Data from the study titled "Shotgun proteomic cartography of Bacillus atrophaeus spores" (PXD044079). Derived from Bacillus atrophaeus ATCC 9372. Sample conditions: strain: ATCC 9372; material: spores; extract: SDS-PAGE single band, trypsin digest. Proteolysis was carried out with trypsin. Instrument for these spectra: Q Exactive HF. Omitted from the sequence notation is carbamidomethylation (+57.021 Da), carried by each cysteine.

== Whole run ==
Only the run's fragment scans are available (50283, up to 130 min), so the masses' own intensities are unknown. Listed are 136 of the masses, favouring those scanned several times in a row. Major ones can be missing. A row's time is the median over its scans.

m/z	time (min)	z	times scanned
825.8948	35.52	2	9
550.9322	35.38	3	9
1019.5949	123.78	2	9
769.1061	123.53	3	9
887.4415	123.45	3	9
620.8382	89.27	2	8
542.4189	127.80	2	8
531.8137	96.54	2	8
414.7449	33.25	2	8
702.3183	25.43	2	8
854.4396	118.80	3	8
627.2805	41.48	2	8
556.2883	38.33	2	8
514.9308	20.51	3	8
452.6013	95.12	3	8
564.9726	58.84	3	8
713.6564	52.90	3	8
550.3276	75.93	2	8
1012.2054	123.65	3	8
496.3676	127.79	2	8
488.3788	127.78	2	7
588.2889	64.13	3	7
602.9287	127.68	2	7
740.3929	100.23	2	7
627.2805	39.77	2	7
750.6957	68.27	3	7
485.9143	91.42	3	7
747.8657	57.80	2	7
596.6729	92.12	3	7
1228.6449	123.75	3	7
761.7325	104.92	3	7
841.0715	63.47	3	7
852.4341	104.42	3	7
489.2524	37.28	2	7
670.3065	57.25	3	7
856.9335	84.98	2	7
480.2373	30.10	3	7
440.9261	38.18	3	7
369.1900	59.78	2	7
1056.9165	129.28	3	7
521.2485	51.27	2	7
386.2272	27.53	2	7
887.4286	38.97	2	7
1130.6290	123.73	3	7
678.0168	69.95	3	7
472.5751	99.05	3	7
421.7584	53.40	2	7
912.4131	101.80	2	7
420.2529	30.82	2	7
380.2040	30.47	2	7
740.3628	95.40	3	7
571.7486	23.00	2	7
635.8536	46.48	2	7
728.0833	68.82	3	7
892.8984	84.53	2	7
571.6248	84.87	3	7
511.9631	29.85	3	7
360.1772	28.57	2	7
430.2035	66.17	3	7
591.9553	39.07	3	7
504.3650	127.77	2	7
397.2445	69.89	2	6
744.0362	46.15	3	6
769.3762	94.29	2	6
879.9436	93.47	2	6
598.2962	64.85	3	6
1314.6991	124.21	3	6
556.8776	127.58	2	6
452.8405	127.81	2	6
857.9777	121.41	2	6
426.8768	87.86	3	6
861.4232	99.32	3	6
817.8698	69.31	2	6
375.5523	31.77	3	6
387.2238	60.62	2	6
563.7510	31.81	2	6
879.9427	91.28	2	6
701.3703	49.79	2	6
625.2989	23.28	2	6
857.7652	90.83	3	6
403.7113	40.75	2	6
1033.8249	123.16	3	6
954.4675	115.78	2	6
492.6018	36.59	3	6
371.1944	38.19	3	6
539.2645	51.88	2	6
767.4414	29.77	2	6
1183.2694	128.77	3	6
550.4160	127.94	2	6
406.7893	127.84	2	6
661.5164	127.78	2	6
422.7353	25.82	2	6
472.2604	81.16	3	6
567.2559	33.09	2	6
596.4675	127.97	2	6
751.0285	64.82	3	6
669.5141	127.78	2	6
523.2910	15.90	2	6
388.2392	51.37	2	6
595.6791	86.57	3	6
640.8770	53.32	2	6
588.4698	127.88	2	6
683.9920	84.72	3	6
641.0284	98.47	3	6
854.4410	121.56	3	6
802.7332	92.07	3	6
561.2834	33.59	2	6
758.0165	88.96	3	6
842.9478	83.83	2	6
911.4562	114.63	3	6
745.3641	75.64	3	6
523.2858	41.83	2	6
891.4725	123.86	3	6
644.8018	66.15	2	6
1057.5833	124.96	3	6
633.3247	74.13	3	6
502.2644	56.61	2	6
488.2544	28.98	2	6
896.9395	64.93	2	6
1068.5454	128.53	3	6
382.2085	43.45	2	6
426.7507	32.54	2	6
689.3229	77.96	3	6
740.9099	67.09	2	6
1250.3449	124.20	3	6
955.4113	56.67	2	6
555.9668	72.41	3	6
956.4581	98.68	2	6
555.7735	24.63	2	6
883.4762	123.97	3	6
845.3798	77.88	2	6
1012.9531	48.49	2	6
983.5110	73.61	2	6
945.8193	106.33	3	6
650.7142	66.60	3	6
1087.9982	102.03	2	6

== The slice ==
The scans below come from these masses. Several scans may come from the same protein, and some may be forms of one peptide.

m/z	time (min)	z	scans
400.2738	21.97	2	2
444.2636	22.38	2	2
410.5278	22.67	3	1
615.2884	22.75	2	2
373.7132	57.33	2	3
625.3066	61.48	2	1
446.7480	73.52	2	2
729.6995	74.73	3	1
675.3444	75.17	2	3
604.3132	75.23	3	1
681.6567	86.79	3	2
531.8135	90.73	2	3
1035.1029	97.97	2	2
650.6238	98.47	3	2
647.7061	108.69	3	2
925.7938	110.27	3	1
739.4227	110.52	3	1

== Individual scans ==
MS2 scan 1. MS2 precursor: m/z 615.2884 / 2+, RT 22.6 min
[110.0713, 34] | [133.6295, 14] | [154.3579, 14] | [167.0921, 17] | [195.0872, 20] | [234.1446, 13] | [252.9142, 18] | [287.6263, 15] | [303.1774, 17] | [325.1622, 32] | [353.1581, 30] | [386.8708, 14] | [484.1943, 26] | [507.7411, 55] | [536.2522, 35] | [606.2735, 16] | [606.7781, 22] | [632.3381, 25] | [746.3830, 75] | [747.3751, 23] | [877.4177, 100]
Assigned peaks: y3 +AGR (303.1774); y6 +SLE (632.3381); y7 +N (746.3830); y8 +M (877.4177); y9++ +H (507.7411); y10++ +G (536.2522); b4 (353.1581); b5 +M (484.1943); a4 (325.1622); parent-H2O++ (606.2735); parent-NH3++ (606.7781); internal GH-CO (167.0921); internal GH (195.0872); H immonium (110.0713)
Top hit: SAGHMNSLEAGR - confident
From: Metal-dependent hydrolase (BATR1942_02730, A0ABM5LUJ9)

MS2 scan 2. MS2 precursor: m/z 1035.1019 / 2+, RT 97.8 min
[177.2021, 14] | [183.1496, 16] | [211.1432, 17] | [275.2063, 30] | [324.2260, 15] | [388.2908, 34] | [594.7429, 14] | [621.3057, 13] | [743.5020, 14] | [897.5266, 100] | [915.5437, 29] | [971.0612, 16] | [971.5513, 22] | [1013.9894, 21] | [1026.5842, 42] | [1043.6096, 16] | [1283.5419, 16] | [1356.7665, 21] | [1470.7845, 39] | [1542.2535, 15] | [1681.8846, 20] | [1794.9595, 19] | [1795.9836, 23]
Assigned peaks: y2 +KK (275.2063); y3 +I (388.2908); y6 +ELI (743.5020); y8 +GD (915.5437); y9 +Q (1043.6096); y12 +AEI (1356.7665); y16++ (897.5266); y17++ +F (971.0612); b9 (1026.5842); b15 (1681.8846); internal PL-CO (183.1496); internal PL (211.1432); internal PLL (324.2260)
Top hit: KFPLLNAEIQGDELIIKK - probable
From: Dihydrolipoyllysine-residue succinyltransferase component of 2-oxoglutarate dehydrogenase complex (BATR1942_08350, A0ABM5LXY8)

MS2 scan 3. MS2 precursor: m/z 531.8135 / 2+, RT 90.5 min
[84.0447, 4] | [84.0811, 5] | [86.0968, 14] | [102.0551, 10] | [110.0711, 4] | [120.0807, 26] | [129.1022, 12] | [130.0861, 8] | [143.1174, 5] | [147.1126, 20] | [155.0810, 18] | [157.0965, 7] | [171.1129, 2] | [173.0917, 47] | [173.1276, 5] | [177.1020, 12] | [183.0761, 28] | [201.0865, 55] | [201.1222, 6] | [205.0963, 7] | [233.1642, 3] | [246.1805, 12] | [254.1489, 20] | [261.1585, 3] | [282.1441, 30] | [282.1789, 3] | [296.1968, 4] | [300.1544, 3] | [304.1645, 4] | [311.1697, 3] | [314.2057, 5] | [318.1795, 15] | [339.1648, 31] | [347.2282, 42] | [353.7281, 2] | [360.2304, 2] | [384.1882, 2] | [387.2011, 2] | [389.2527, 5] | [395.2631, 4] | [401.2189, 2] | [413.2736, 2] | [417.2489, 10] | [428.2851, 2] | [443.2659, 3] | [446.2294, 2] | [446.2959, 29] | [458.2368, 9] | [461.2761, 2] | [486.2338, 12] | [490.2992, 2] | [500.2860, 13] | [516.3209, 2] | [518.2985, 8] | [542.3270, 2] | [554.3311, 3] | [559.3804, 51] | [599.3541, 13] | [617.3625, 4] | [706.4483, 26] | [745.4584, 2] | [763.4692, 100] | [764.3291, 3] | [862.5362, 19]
Assigned peaks: y1 +K (147.1126); y2 +V (246.1805); y3 +T (347.2282); y4 +V (446.2959); y5 +L (559.3804); y6 +F (706.4483); y6++ (353.7281); y7 +G (763.4692); y8 +V (862.5362); b2 +EA (201.0865); b3 +V (300.1544); y1-H2O (129.1022); y1-NH3 (130.0861); y4-H2O (428.2851); y7-H2O (745.4584); b2-H2O (183.0761); b3-H2O (282.1441); b4-H2O (339.1648); b5-H2O (486.2338); a1 (102.0551); a2 (173.0917); internal AV-CO (143.1174); internal VG (157.0965); internal AV (171.1129); internal VT-CO (173.1276); internal GF-CO (177.1020); internal VT (201.1222); internal GF (205.0963); internal FL-CO (233.1642); internal FL (261.1585); internal LVT-H2O (296.1968); internal VGF (304.1645); internal LVT (314.2057); internal GFL (318.1795); internal FLV (360.2304); internal LVTV (413.2736); internal VGFL (417.2489); internal FLVT (461.2761); E-H2O immonium (84.0447); K-NH3 immonium (84.0811); L/I immonium (86.0968); F immonium (120.0807)
Top hit: EAVGFLVTVK - confident
From: Dihydrolipoyllysine-residue succinyltransferase component of 2-oxoglutarate dehydrogenase complex (BATR1942_08350, A0ABM5LXY8)

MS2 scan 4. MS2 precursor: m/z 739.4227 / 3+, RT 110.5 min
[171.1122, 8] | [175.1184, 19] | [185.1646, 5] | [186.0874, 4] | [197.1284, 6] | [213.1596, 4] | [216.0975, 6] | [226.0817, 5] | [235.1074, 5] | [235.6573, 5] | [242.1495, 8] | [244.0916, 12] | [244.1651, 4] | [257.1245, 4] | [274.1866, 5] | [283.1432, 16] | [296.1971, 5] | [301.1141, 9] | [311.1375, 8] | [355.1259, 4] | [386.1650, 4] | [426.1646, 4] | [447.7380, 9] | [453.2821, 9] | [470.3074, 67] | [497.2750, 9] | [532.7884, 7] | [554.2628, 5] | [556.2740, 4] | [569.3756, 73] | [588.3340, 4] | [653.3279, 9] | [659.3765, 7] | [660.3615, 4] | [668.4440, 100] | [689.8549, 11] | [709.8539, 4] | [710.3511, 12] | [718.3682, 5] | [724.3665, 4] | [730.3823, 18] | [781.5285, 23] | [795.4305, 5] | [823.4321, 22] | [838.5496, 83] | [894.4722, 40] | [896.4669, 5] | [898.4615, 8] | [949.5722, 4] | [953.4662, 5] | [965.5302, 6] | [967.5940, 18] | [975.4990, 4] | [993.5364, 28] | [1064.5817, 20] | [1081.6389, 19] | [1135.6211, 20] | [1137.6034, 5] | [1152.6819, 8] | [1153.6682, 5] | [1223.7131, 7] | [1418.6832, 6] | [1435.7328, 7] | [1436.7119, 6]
Assigned peaks: y1 +R (175.1184); y2 +V (274.1866); y4 +PV (470.3074); y4++ (235.6573); y5 +V (569.3756); y6 +V (668.4440); y7 +L (781.5285); y8 +G (838.5496); y9 +E (967.5940); y10 +N (1081.6389); y11 +A (1152.6819); y12 +A (1223.7131); b4 (554.2628); b5 +V (653.3279); b6 +G (710.3511); b7 +I (823.4321); b8 +A (894.4722); b8++ (447.7380); b9 +V (993.5364); b9++ (497.2750); b10 +A (1064.5817); b10++ (532.7884); b11 +A (1135.6211); b13++ +NE (689.8549); b14 +G (1435.7328); b14++ (718.3682); y4-NH3 (453.2821); y9-H2O (949.5722); b14-NH3 (1418.6832); b14-NH3++ (709.8539); internal GI (171.1122); internal LV-CO (185.1646); internal AN (186.0874); internal VP (197.1284); internal LV (213.1596); internal NE-CO (216.0975); internal NE-H2O (226.0817); internal GIA (242.1495); internal NE (244.0916); internal AAN (257.1245); internal FY-CO (283.1432); internal VVP (296.1971); internal NEG (301.1141); internal FY (311.1375); internal AANE (386.1650); internal FYD (426.1646)
Top hit: KFYDVGIAVAANEGLVVPVVR - confident
From: Dihydrolipoyllysine-residue succinyltransferase component of 2-oxoglutarate dehydrogenase complex (BATR1942_08350, A0ABM5LXY8)

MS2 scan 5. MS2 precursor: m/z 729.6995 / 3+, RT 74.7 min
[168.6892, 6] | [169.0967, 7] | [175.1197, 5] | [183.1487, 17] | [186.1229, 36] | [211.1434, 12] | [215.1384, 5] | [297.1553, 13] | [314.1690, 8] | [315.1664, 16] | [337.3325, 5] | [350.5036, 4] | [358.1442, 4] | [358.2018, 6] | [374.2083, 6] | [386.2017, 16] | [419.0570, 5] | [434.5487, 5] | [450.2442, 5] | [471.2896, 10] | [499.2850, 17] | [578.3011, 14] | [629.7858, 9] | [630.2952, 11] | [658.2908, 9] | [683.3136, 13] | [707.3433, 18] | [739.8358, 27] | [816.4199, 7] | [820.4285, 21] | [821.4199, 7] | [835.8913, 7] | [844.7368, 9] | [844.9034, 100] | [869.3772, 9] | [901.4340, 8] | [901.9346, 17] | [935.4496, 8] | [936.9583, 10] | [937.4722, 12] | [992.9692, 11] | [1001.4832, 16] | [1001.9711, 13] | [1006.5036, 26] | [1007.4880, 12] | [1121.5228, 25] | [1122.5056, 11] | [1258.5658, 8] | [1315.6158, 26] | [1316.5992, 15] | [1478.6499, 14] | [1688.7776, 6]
Assigned peaks: y1 +R (175.1197); y3 +FQ (450.2442); y4 +Q (578.3011); y5 +E (707.3433); y6 +I (820.4285); y7 +D (935.4496); y8 +A (1006.5036); y9 +D (1121.5228); y10 +H (1258.5658); y10++ (629.7858); y11 +G (1315.6158); y12 +Y (1478.6499); y12++ (739.8358); y14 +PI (1688.7776); y14++ (844.9034); y15++ +L (901.4340); y16++ +A (936.9583); y17++ +E (1001.4832); b2 +GK (186.1229); b3 +E (315.1664); b4 +A (386.2017); b5 +L (499.2850); y14-H2O++ (835.8913); y17-NH3++ (992.9692); b2-NH3 (169.0967); b3-H2O (297.1553); a5 (471.2896); internal LP-CO (183.1487); internal LP (211.1434); internal EAL (314.1690); internal PIY (374.2083); internal PIYGHD (683.3136); y15++ isotope (901.9346)
Top hit: GKEALPIYGHDADIEQFQR - confident
From: Metal-dependent hydrolase (BATR1942_02730, A0ABM5LUJ9)

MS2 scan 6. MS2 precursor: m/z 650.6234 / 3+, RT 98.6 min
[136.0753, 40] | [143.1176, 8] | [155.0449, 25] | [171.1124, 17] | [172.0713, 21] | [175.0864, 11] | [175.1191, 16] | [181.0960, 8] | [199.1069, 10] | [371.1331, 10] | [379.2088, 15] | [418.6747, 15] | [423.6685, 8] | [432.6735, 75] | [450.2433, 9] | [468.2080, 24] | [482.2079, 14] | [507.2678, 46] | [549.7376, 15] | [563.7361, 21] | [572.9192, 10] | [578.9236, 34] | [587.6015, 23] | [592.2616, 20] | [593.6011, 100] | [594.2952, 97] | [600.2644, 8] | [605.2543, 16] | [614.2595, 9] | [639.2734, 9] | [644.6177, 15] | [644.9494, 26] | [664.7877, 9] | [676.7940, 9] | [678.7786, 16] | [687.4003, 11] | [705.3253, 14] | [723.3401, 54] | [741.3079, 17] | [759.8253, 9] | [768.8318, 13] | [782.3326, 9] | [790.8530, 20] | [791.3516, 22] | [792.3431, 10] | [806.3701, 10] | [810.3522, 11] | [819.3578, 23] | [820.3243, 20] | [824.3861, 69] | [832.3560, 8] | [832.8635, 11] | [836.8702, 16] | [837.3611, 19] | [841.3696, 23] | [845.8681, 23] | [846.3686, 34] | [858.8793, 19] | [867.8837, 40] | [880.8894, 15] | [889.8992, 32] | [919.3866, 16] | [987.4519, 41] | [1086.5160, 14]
Assigned peaks: no assignments
Top hit: unidentified

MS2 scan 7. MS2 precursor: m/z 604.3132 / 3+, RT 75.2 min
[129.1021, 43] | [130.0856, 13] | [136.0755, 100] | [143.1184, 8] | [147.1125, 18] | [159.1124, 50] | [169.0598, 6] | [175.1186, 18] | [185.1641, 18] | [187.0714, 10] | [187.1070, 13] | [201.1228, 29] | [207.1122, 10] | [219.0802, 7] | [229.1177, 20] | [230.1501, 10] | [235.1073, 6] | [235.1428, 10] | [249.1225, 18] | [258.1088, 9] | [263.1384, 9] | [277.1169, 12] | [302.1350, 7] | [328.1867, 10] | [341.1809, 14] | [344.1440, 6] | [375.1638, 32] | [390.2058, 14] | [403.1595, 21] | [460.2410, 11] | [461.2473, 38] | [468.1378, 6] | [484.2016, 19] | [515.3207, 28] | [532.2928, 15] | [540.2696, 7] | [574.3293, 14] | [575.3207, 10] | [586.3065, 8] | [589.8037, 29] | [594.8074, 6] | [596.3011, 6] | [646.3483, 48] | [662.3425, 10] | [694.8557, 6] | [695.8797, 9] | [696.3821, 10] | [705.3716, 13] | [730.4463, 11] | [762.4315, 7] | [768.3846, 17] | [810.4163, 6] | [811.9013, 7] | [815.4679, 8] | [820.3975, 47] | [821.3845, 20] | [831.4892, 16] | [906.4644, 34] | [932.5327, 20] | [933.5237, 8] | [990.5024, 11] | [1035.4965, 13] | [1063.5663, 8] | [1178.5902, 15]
Assigned peaks: y1 +K (147.1125); y5 (515.3207); y7 +SK (730.4463); y8 +T (831.4892); y9 +T (932.5327); y10 +M (1063.5663); y10++ (532.2928); y11 +D (1178.5902); y11++ (589.8037); y12++ +I (646.3483); y13++ +V (695.8797); b2 +EG (187.0714); b3 +A (258.1088); y1-H2O (129.1021); y1-NH3 (130.0856); y2-NH3 (201.1228); b2-H2O (169.0598); b4-H2O (403.1595); internal VID (328.1867); Y immonium (136.0755); y13++ isotope (696.3821)
Top hit: EGAYVIDMTTSKPSLAK - confident
From: Beta-hydroxyacid dehydrogenase (BATR1942_04745, A0ABN3Z7Z6)

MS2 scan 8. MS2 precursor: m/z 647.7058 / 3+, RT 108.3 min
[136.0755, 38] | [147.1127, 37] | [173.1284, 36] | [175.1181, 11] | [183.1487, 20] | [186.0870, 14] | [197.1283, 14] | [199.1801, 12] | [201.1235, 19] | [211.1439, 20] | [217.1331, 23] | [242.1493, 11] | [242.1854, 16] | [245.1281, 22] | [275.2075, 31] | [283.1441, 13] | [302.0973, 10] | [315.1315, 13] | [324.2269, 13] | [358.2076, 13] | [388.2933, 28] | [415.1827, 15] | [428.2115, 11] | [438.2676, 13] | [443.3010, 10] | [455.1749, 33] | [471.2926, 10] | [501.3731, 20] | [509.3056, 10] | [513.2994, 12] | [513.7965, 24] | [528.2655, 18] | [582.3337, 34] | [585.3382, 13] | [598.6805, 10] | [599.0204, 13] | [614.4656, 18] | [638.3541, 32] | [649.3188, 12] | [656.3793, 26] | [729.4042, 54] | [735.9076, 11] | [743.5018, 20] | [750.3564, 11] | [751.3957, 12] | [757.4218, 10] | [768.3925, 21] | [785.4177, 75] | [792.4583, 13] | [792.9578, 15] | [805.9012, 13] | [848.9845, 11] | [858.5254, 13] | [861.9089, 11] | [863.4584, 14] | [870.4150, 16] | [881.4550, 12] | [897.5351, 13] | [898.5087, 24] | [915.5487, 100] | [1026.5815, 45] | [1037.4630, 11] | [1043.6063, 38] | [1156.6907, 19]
Relative to scan 2, this peptide measures about 128.09 Da lighter. The peaks in common include that scan's y2, y3, y6, y8, y9 and y16++. Moved by the same mass: scan 2's b9 to 898.5087 (b8 here).
Assigned peaks: y1 +K (147.1127); y2 +K (275.2075); y3 +I (388.2933); y4 +I (501.3731); y5 +L (614.4656); y6 +E (743.5018); y7 +D (858.5254); y8 +G (915.5487); y9 +Q (1043.6063); y10 +I (1156.6907); y13++ +NAE (735.9076); y14++ +L (792.4583); y15++ +L (848.9845); y16++ +P (897.5351); y16+++ (598.6805); b2 +FP (245.1281); b3 +L (358.2076); b4 +L (471.2926); b5 +N (585.3382); b6 +A (656.3793); b7 +E (785.4177); b8 +I (898.5087); b9 +Q (1026.5815); y9-H2O++ (513.2994); y9-NH3++ (513.7965); b6-H2O (638.3541); b7-NH3 (768.3925); a2 (217.1331); a4 (443.3010); a7 (757.4218); internal PL-CO (183.1487); internal NA (186.0870); internal PL (211.1439); internal IQ (242.1493); internal IK (242.1854); internal GDE (302.0973); internal NAE (315.1315); internal PLL (324.2269); internal GDEL (415.1827); internal LNAE (428.2115); internal PLLN (438.2676); internal PLLNA (509.3056); y16+++ isotope (599.0204); y14++ isotope (792.9578)
Top hit: FPLLNAEIQGDELIIKK - confident
From: Dihydrolipoyllysine-residue succinyltransferase component of 2-oxoglutarate dehydrogenase complex (BATR1942_08350, A0ABM5LXY8)

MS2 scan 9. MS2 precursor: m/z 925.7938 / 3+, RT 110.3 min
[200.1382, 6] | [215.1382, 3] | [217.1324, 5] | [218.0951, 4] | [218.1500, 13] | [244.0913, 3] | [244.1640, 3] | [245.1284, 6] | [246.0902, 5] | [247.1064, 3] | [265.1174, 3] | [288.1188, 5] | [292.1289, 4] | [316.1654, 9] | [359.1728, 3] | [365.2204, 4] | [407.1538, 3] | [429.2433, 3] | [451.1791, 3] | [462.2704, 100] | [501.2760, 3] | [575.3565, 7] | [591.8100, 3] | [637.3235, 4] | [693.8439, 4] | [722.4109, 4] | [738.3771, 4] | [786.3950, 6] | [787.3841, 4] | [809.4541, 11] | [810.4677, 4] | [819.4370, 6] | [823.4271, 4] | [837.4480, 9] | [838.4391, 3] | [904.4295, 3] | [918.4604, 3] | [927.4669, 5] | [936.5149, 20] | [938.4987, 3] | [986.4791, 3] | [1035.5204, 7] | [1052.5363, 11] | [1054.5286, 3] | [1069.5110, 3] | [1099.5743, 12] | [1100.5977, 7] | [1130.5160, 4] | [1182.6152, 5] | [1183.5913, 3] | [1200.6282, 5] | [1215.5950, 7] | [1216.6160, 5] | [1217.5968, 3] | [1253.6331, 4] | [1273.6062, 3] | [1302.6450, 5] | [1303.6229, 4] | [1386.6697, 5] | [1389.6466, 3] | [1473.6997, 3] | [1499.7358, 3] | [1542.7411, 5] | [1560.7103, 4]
Assigned peaks: y2 +AK (218.1500); y3 +F (365.2204); y4 +P (462.2704); y5 +I (575.3565); y6 +F (722.4109); y7 +S (809.4541); y9 +QD (1052.5363); y10 +Y (1215.5950); y11 +S (1302.6450); y12 +S (1389.6466); b2 +IT (215.1382); b6 (637.3235); b7 +T (738.3771); b8 +V (837.4480); b9 +V (936.5149); b10 +Y (1099.5743); b11 +T (1200.6282); b13 +AD (1386.6697); b13++ (693.8439); b14 +S (1473.6997); y2-H2O (200.1382); y9-NH3 (1035.5204); b8-H2O (819.4370); b11-H2O (1182.6152); b11-H2O++ (591.8100); b12-H2O (1253.6331); b15-H2O (1542.7411); internal PF-CO (217.1324); internal QD (244.0913); internal PF (245.1284); internal YT-H2O (247.1064); internal YT (265.1174); internal TAD (288.1188); internal YQ (292.1289); internal PFA (316.1654); internal YQD (407.1538); internal YTAD (451.1791)
Top hit: ITDGIHTVVYTADSSYQDSFIPFAK - probable
From: Metal-dependent hydrolase (BATR1942_02730, A0ABM5LUJ9)

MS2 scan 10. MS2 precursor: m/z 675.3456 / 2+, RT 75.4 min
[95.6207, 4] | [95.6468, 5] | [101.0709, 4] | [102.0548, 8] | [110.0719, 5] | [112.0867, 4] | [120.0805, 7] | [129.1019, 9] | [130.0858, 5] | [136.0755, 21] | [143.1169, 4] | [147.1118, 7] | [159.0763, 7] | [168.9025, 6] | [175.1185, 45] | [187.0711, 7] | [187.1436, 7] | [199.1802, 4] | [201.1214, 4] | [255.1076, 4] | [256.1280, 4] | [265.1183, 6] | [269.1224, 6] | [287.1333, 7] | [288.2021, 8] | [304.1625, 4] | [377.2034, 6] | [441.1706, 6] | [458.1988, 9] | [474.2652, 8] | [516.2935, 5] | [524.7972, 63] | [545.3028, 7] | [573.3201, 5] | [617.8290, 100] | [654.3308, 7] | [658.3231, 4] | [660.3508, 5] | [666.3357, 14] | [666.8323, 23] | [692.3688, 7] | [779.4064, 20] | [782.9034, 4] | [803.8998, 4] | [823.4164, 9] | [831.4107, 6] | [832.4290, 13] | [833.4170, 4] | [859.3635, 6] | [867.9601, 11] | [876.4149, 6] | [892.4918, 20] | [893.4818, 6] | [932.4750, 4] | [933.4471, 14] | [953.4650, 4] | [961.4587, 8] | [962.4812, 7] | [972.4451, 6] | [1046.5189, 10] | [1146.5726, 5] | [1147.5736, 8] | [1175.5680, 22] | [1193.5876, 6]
Assigned peaks: y1 +R (175.1185); y2 +E (304.1625); y4 +GI (474.2652); y5 +A (545.3028); y6 +F (692.3688); y7 +S (779.4064); y8 +L (892.4918); y9++ +R (524.7972); y11++ +AD (617.8290); b2 +DA (187.0711); b4 +DR (458.1988); b6 +LS (658.3231); b8 +FA (876.4149); b9 +G (933.4471); b10 +I (1046.5189); b11 +E (1175.5680); y2-NH3 (287.1333); y9-NH3++ (516.2935); y10-NH3 (1146.5726); b4-NH3 (441.1706); a2 (159.0763); a11 (1147.5736); parent-H2O++ (666.3357); parent-NH3++ (666.8323); internal LS (201.1214); E immonium (102.0548); R-NH3 immonium (112.0867); F immonium (120.0805)
Top hit: DADRLSFAGIER - confident
From: Dihydrolipoyllysine-residue succinyltransferase component of 2-oxoglutarate dehydrogenase complex (BATR1942_08350, A0ABM5LXY8)

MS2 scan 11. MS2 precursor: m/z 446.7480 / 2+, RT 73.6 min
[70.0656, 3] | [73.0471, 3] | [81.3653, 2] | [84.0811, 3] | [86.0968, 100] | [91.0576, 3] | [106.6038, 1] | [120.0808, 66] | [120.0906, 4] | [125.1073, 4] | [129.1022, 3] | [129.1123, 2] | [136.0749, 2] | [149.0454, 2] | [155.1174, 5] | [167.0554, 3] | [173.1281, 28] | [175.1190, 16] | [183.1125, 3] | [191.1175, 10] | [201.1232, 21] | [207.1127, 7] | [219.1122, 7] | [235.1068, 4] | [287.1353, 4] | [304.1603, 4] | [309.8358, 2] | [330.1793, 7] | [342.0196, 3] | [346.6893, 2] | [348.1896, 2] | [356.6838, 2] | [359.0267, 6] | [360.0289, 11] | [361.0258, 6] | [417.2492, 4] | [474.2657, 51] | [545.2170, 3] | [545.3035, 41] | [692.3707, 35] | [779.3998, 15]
Compared with scan 10, this peptide measures about 457.20 Da lighter. The peaks in common include that scan's y1, y2, y4, y5, y6 and y7. Moved by the same mass: scan 10's b6 to 201.1232 (b2 here).
Assigned peaks: y1 +R (175.1190); y2 +E (304.1603); y3 +I (417.2492); y4 +G (474.2657); y5 +A (545.3035); y6 +F (692.3707); y6++ (346.6893); y7 +S (779.3998); b2 +LS (201.1232); b3 +F (348.1896); y2-NH3 (287.1353); b2-H2O (183.1125); b3-H2O (330.1793); a2 (173.1281); internal FA-CO (191.1175); internal SF-CO (207.1127); internal FA (219.1122); internal SF (235.1068); L/I immonium (86.0968); F immonium (120.0808); R immonium (129.1123)
Top hit: LSFAGIER - confident
From: Dihydrolipoyllysine-residue succinyltransferase component of 2-oxoglutarate dehydrogenase complex (BATR1942_08350, A0ABM5LXY8)

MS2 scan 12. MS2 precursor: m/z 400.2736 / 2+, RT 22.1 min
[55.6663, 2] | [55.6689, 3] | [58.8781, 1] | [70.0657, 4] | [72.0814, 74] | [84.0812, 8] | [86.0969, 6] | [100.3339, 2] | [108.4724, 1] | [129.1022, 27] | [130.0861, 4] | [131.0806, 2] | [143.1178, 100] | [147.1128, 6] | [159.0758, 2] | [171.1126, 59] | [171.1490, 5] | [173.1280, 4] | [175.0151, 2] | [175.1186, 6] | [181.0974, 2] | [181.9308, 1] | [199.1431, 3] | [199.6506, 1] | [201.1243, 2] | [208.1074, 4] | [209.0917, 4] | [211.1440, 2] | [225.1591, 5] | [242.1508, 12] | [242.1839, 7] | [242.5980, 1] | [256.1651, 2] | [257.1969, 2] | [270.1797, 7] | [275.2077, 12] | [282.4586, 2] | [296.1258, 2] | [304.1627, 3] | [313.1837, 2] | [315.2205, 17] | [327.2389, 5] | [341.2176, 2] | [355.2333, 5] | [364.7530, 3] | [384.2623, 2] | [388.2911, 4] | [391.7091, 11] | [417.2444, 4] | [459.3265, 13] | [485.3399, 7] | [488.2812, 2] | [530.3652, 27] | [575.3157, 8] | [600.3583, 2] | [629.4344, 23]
Assigned peaks: y1 +K (147.1128); y2 +K (275.2077); y3 +L (388.2911); y4 +A (459.3265); y5 +A (530.3652); y6 +V (629.4344); y6++ (315.2205); y7++ +V (364.7530); b2 +AV (171.1126); b3 +V (270.1797); b4 +A (341.2176); y1-H2O (129.1022); y1-NH3 (130.0861); y2-H2O (257.1969); a2 (143.1178); a3 (242.1839); internal VV-CO (171.1490); internal VV (199.1431); internal VAA (242.1508); internal AAL (256.1651); internal VAAL (355.2333); internal AALK (384.2623); V immonium (72.0814); K-NH3 immonium (84.0812); L/I immonium (86.0969)
Top hit: AVVAALKK - confident
From: Dihydrolipoyllysine-residue succinyltransferase component of 2-oxoglutarate dehydrogenase complex (BATR1942_08350, A0ABM5LXY8)

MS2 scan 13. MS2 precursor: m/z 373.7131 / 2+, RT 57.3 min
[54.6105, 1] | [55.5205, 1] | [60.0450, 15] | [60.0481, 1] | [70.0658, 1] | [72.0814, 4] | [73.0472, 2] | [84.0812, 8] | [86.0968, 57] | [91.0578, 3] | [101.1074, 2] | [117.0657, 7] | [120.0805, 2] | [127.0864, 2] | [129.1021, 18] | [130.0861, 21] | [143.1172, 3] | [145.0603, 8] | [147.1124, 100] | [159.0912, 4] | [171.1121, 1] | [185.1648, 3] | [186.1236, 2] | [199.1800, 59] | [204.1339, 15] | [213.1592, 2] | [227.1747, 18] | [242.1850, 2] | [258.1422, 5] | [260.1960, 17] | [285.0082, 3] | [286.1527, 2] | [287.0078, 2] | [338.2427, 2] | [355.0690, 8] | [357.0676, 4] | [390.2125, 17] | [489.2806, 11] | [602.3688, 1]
Assigned peaks: y1 +K (147.1124); y2 +G (204.1339); y3 +W (390.2125); y4 +V (489.2806); y5 +L (602.3688); b2 +SG (145.0603); b3 +L (258.1422); y1-H2O (129.1021); y1-NH3 (130.0861); y2-H2O (186.1236); a1 (60.0450); a2 (117.0657); internal GL-CO (143.1172); internal GL (171.1121); internal LV-CO (185.1648); internal LV (213.1592); internal VW (286.1527); V immonium (72.0814); K-NH3 immonium (84.0812); L/I immonium (86.0968); K immonium (101.1074); W immonium (159.0912)
Top hit: SGLVWGK - confident
From: Metal-dependent hydrolase (BATR1942_02730, A0ABM5LUJ9)

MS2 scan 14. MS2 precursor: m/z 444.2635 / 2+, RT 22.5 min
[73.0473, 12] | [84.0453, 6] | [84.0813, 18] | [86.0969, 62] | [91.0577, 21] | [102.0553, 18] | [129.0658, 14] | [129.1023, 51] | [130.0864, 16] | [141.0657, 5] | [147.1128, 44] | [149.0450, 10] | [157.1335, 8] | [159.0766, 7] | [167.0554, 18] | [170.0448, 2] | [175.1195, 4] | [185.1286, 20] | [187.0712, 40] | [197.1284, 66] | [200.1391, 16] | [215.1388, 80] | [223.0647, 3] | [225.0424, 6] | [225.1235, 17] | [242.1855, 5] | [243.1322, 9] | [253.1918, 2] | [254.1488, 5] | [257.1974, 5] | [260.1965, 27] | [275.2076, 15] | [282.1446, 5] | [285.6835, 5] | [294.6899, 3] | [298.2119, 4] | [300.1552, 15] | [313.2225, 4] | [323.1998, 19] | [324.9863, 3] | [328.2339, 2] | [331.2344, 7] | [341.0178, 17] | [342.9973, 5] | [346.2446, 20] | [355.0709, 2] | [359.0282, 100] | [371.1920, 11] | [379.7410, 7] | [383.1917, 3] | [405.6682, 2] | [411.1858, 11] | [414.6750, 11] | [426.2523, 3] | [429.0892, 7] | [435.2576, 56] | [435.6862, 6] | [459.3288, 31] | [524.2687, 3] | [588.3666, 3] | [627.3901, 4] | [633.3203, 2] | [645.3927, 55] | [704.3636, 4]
Assigned peaks: y1 +K (147.1128); y2 +K (275.2076); y3 +A (346.2446); y4 +L (459.3288); y5 +E (588.3666); y5++ (294.6899); y6 +G (645.3927); y6++ (323.1998); y7++ +I (379.7410); b2 +EI (243.1322); b3 +G (300.1552); y1-H2O (129.1023); y1-NH3 (130.0864); y2-H2O (257.1974); y3-H2O (328.2339); y5-H2O++ (285.6835); b2-H2O (225.1235); b3-H2O (282.1446); b4-H2O (411.1858); b5-H2O (524.2687); a1 (102.0553); a2 (215.1388); parent-H2O++ (435.2576); internal LA-CO (157.1335); internal GE-CO (159.0766); internal LA (185.1286); internal GE (187.0712); internal AK (200.1391); internal LAK (313.2225); internal GELA (371.1920); E-H2O immonium (84.0453); K-NH3 immonium (84.0813); L/I immonium (86.0969)
Top hit: EIGELAKK - confident
From: Dihydrolipoyllysine-residue succinyltransferase component of 2-oxoglutarate dehydrogenase complex (BATR1942_08350, A0ABM5LXY8)

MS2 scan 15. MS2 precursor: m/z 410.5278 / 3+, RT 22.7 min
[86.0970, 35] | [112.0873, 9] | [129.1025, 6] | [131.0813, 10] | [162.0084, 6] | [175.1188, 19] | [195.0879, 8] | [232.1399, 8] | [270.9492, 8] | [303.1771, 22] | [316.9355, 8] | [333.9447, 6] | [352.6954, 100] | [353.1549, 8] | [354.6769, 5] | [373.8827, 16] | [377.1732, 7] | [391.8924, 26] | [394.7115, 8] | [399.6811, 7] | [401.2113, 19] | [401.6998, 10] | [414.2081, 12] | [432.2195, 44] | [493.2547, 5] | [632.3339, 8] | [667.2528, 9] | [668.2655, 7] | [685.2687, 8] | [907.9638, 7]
Same neutral mass as scan 1, at another charge and at about the same time. The peaks in common include that scan's b4, y3 and y6.
Assigned peaks: y1 +R (175.1188); y2 +G (232.1399); y3 +A (303.1771); y4 +E (432.2195); y6 +SL (632.3339); b4 (353.1549); b7 +MNS (685.2687); b8++ +L (399.6811); y4-H2O (414.2081); a2 (131.0813); internal GH (195.0879); L/I immonium (86.0970); R-NH3 immonium (112.0873)
Top hit: SAGHMNSLEAGR - confident
From: Metal-dependent hydrolase (BATR1942_02730, A0ABM5LUJ9)

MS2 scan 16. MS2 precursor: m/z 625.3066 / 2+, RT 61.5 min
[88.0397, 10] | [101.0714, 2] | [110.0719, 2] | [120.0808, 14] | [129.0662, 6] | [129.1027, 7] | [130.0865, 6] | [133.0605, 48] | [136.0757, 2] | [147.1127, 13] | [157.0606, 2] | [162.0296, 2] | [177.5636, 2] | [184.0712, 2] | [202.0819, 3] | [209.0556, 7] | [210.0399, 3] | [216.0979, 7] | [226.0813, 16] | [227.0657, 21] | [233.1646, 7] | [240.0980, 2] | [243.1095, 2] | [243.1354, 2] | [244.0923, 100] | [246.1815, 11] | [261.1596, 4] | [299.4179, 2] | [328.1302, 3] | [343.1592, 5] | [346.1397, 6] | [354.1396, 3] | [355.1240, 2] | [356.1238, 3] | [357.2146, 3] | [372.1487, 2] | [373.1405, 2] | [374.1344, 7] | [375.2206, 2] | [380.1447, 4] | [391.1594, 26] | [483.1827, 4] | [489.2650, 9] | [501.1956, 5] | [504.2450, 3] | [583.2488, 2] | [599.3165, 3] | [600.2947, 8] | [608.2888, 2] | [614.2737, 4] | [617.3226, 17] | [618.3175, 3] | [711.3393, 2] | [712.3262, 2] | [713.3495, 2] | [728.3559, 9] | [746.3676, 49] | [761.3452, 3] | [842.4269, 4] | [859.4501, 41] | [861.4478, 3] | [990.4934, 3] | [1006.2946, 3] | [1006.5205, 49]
Assigned peaks: y1 +K (147.1127); y2 +V (246.1815); y3 +E (375.2206); y4 +N (489.2650); y5 +Q (617.3226); y6 +E (746.3676); y7 +L (859.4501); y8 +F (1006.5205); b2 +DQ (244.0923); b3 +F (391.1594); b4 +L (504.2450); b6 +EQ (761.3452); y1-H2O (129.1027); y1-NH3 (130.0865); y3-H2O (357.2146); y5-H2O (599.3165); y5-NH3 (600.2947); y6-H2O (728.3559); y7-NH3 (842.4269); b2-H2O (226.0813); b2-NH3 (227.0657); b3-NH3 (374.1344); a1 (88.0397); a2 (216.0979); internal FL-CO (233.1646); internal QN (243.1095); internal LE (243.1354); internal FL (261.1596); internal NEV (343.1592); internal EQN-H2O (354.1396); internal EQN (372.1487); internal EQNE (501.1956); Q immonium (101.0714); F immonium (120.0808)
Top hit: DQFLEQNEVK - confident
From: Dihydrolipoyllysine-residue succinyltransferase component of 2-oxoglutarate dehydrogenase complex (BATR1942_08350, A0ABM5LXY8)

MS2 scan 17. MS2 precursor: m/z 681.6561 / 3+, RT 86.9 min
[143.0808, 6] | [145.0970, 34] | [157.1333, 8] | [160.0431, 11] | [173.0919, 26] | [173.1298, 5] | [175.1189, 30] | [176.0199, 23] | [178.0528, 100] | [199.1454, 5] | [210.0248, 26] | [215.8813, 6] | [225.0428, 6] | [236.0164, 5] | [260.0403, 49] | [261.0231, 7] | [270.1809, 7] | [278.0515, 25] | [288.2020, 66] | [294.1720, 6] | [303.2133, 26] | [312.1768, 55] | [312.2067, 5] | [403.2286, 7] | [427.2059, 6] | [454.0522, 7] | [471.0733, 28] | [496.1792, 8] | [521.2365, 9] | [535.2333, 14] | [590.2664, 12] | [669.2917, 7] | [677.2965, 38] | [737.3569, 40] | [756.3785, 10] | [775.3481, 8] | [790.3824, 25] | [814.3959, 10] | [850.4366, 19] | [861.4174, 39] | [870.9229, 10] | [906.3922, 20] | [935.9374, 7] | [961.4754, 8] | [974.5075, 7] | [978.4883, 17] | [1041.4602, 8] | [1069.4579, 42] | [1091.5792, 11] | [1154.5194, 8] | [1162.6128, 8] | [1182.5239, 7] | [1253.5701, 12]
Assigned peaks: y1 +R (175.1189); y2 +H (312.1768); y3 +D (427.2059); y4 +Y (590.2664); y5 +S (677.2965); y6 +L (790.3824); y7 +A (861.4174); y8 +I (974.5075); b6 (775.3481); b7 +M (906.3922); b8 +Y (1069.4579); b8++ (535.2333); b9 +I (1182.5239); b10 +A (1253.5701); a8 (1041.4602)
Top hit: FENRPMMYIALSYDHR - confident
From: Dihydrolipoyllysine-residue succinyltransferase component of 2-oxoglutarate dehydrogenase complex (BATR1942_08350, A0ABM5LXY8)

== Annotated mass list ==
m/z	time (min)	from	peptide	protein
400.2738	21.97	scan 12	AVVAALKK	Dihydrolipoyllysine-residue succinyltransferase component of 2-oxoglutarate dehydrogenase complex (A0ABM5LXY8)
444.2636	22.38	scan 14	EIGELAKK	Dihydrolipoyllysine-residue succinyltransferase component of 2-oxoglutarate dehydrogenase complex (A0ABM5LXY8)
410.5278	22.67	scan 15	SAGHMNSLEAGR	Metal-dependent hydrolase (A0ABM5LUJ9)
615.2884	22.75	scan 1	SAGHMNSLEAGR	Metal-dependent hydrolase (A0ABM5LUJ9)
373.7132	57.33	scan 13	SGLVWGK	Metal-dependent hydrolase (A0ABM5LUJ9)
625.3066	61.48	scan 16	DQFLEQNEVK	Dihydrolipoyllysine-residue succinyltransferase component of 2-oxoglutarate dehydrogenase complex (A0ABM5LXY8)
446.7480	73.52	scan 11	LSFAGIER	Dihydrolipoyllysine-residue succinyltransferase component of 2-oxoglutarate dehydrogenase complex (A0ABM5LXY8)
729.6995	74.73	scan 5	GKEALPIYGHDADIEQFQR	Metal-dependent hydrolase (A0ABM5LUJ9)
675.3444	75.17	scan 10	DADRLSFAGIER	Dihydrolipoyllysine-residue succinyltransferase component of 2-oxoglutarate dehydrogenase complex (A0ABM5LXY8)
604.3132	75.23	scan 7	EGAYVIDMTTSKPSLAK	Beta-hydroxyacid dehydrogenase (A0ABN3Z7Z6)
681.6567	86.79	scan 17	FENRPMMYIALSYDHR	Dihydrolipoyllysine-residue succinyltransferase component of 2-oxoglutarate dehydrogenase complex (A0ABM5LXY8)
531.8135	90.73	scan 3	EAVGFLVTVK	Dihydrolipoyllysine-residue succinyltransferase component of 2-oxoglutarate dehydrogenase complex (A0ABM5LXY8)
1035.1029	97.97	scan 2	KFPLLNAEIQGDELIIKK	Dihydrolipoyllysine-residue succinyltransferase component of 2-oxoglutarate dehydrogenase complex (A0ABM5LXY8)
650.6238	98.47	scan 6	not assigned	-
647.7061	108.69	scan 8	FPLLNAEIQGDELIIKK	Dihydrolipoyllysine-residue succinyltransferase component of 2-oxoglutarate dehydrogenase complex (A0ABM5LXY8)
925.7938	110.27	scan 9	ITDGIHTVVYTADSSYQDSFIPFAK	Metal-dependent hydrolase (A0ABM5LUJ9)
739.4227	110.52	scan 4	KFYDVGIAVAANEGLVVPVVR	Dihydrolipoyllysine-residue succinyltransferase component of 2-oxoglutarate dehydrogenase complex (A0ABM5LXY8)

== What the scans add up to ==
- Scans 1, 5, 9, 13 and 15: 4 peptides of Metal-dependent hydrolase (BATR1942_02730, A0ABM5LUJ9). These scans cover residues 84-102, 143-167, 186-197 and 238-244 of its 244 residues.
- Scans 2, 3, 4, 8, 10, 11, 12, 14, 16 and 17: 10 peptides of Dihydrolipoyllysine-residue succinyltransferase component of 2-oxoglutarate dehydrogenase complex (BATR1942_08350, A0ABM5LXY8). These scans cover residues 233-242, 252-316, 374-389 and 395-404 of its 417 residues.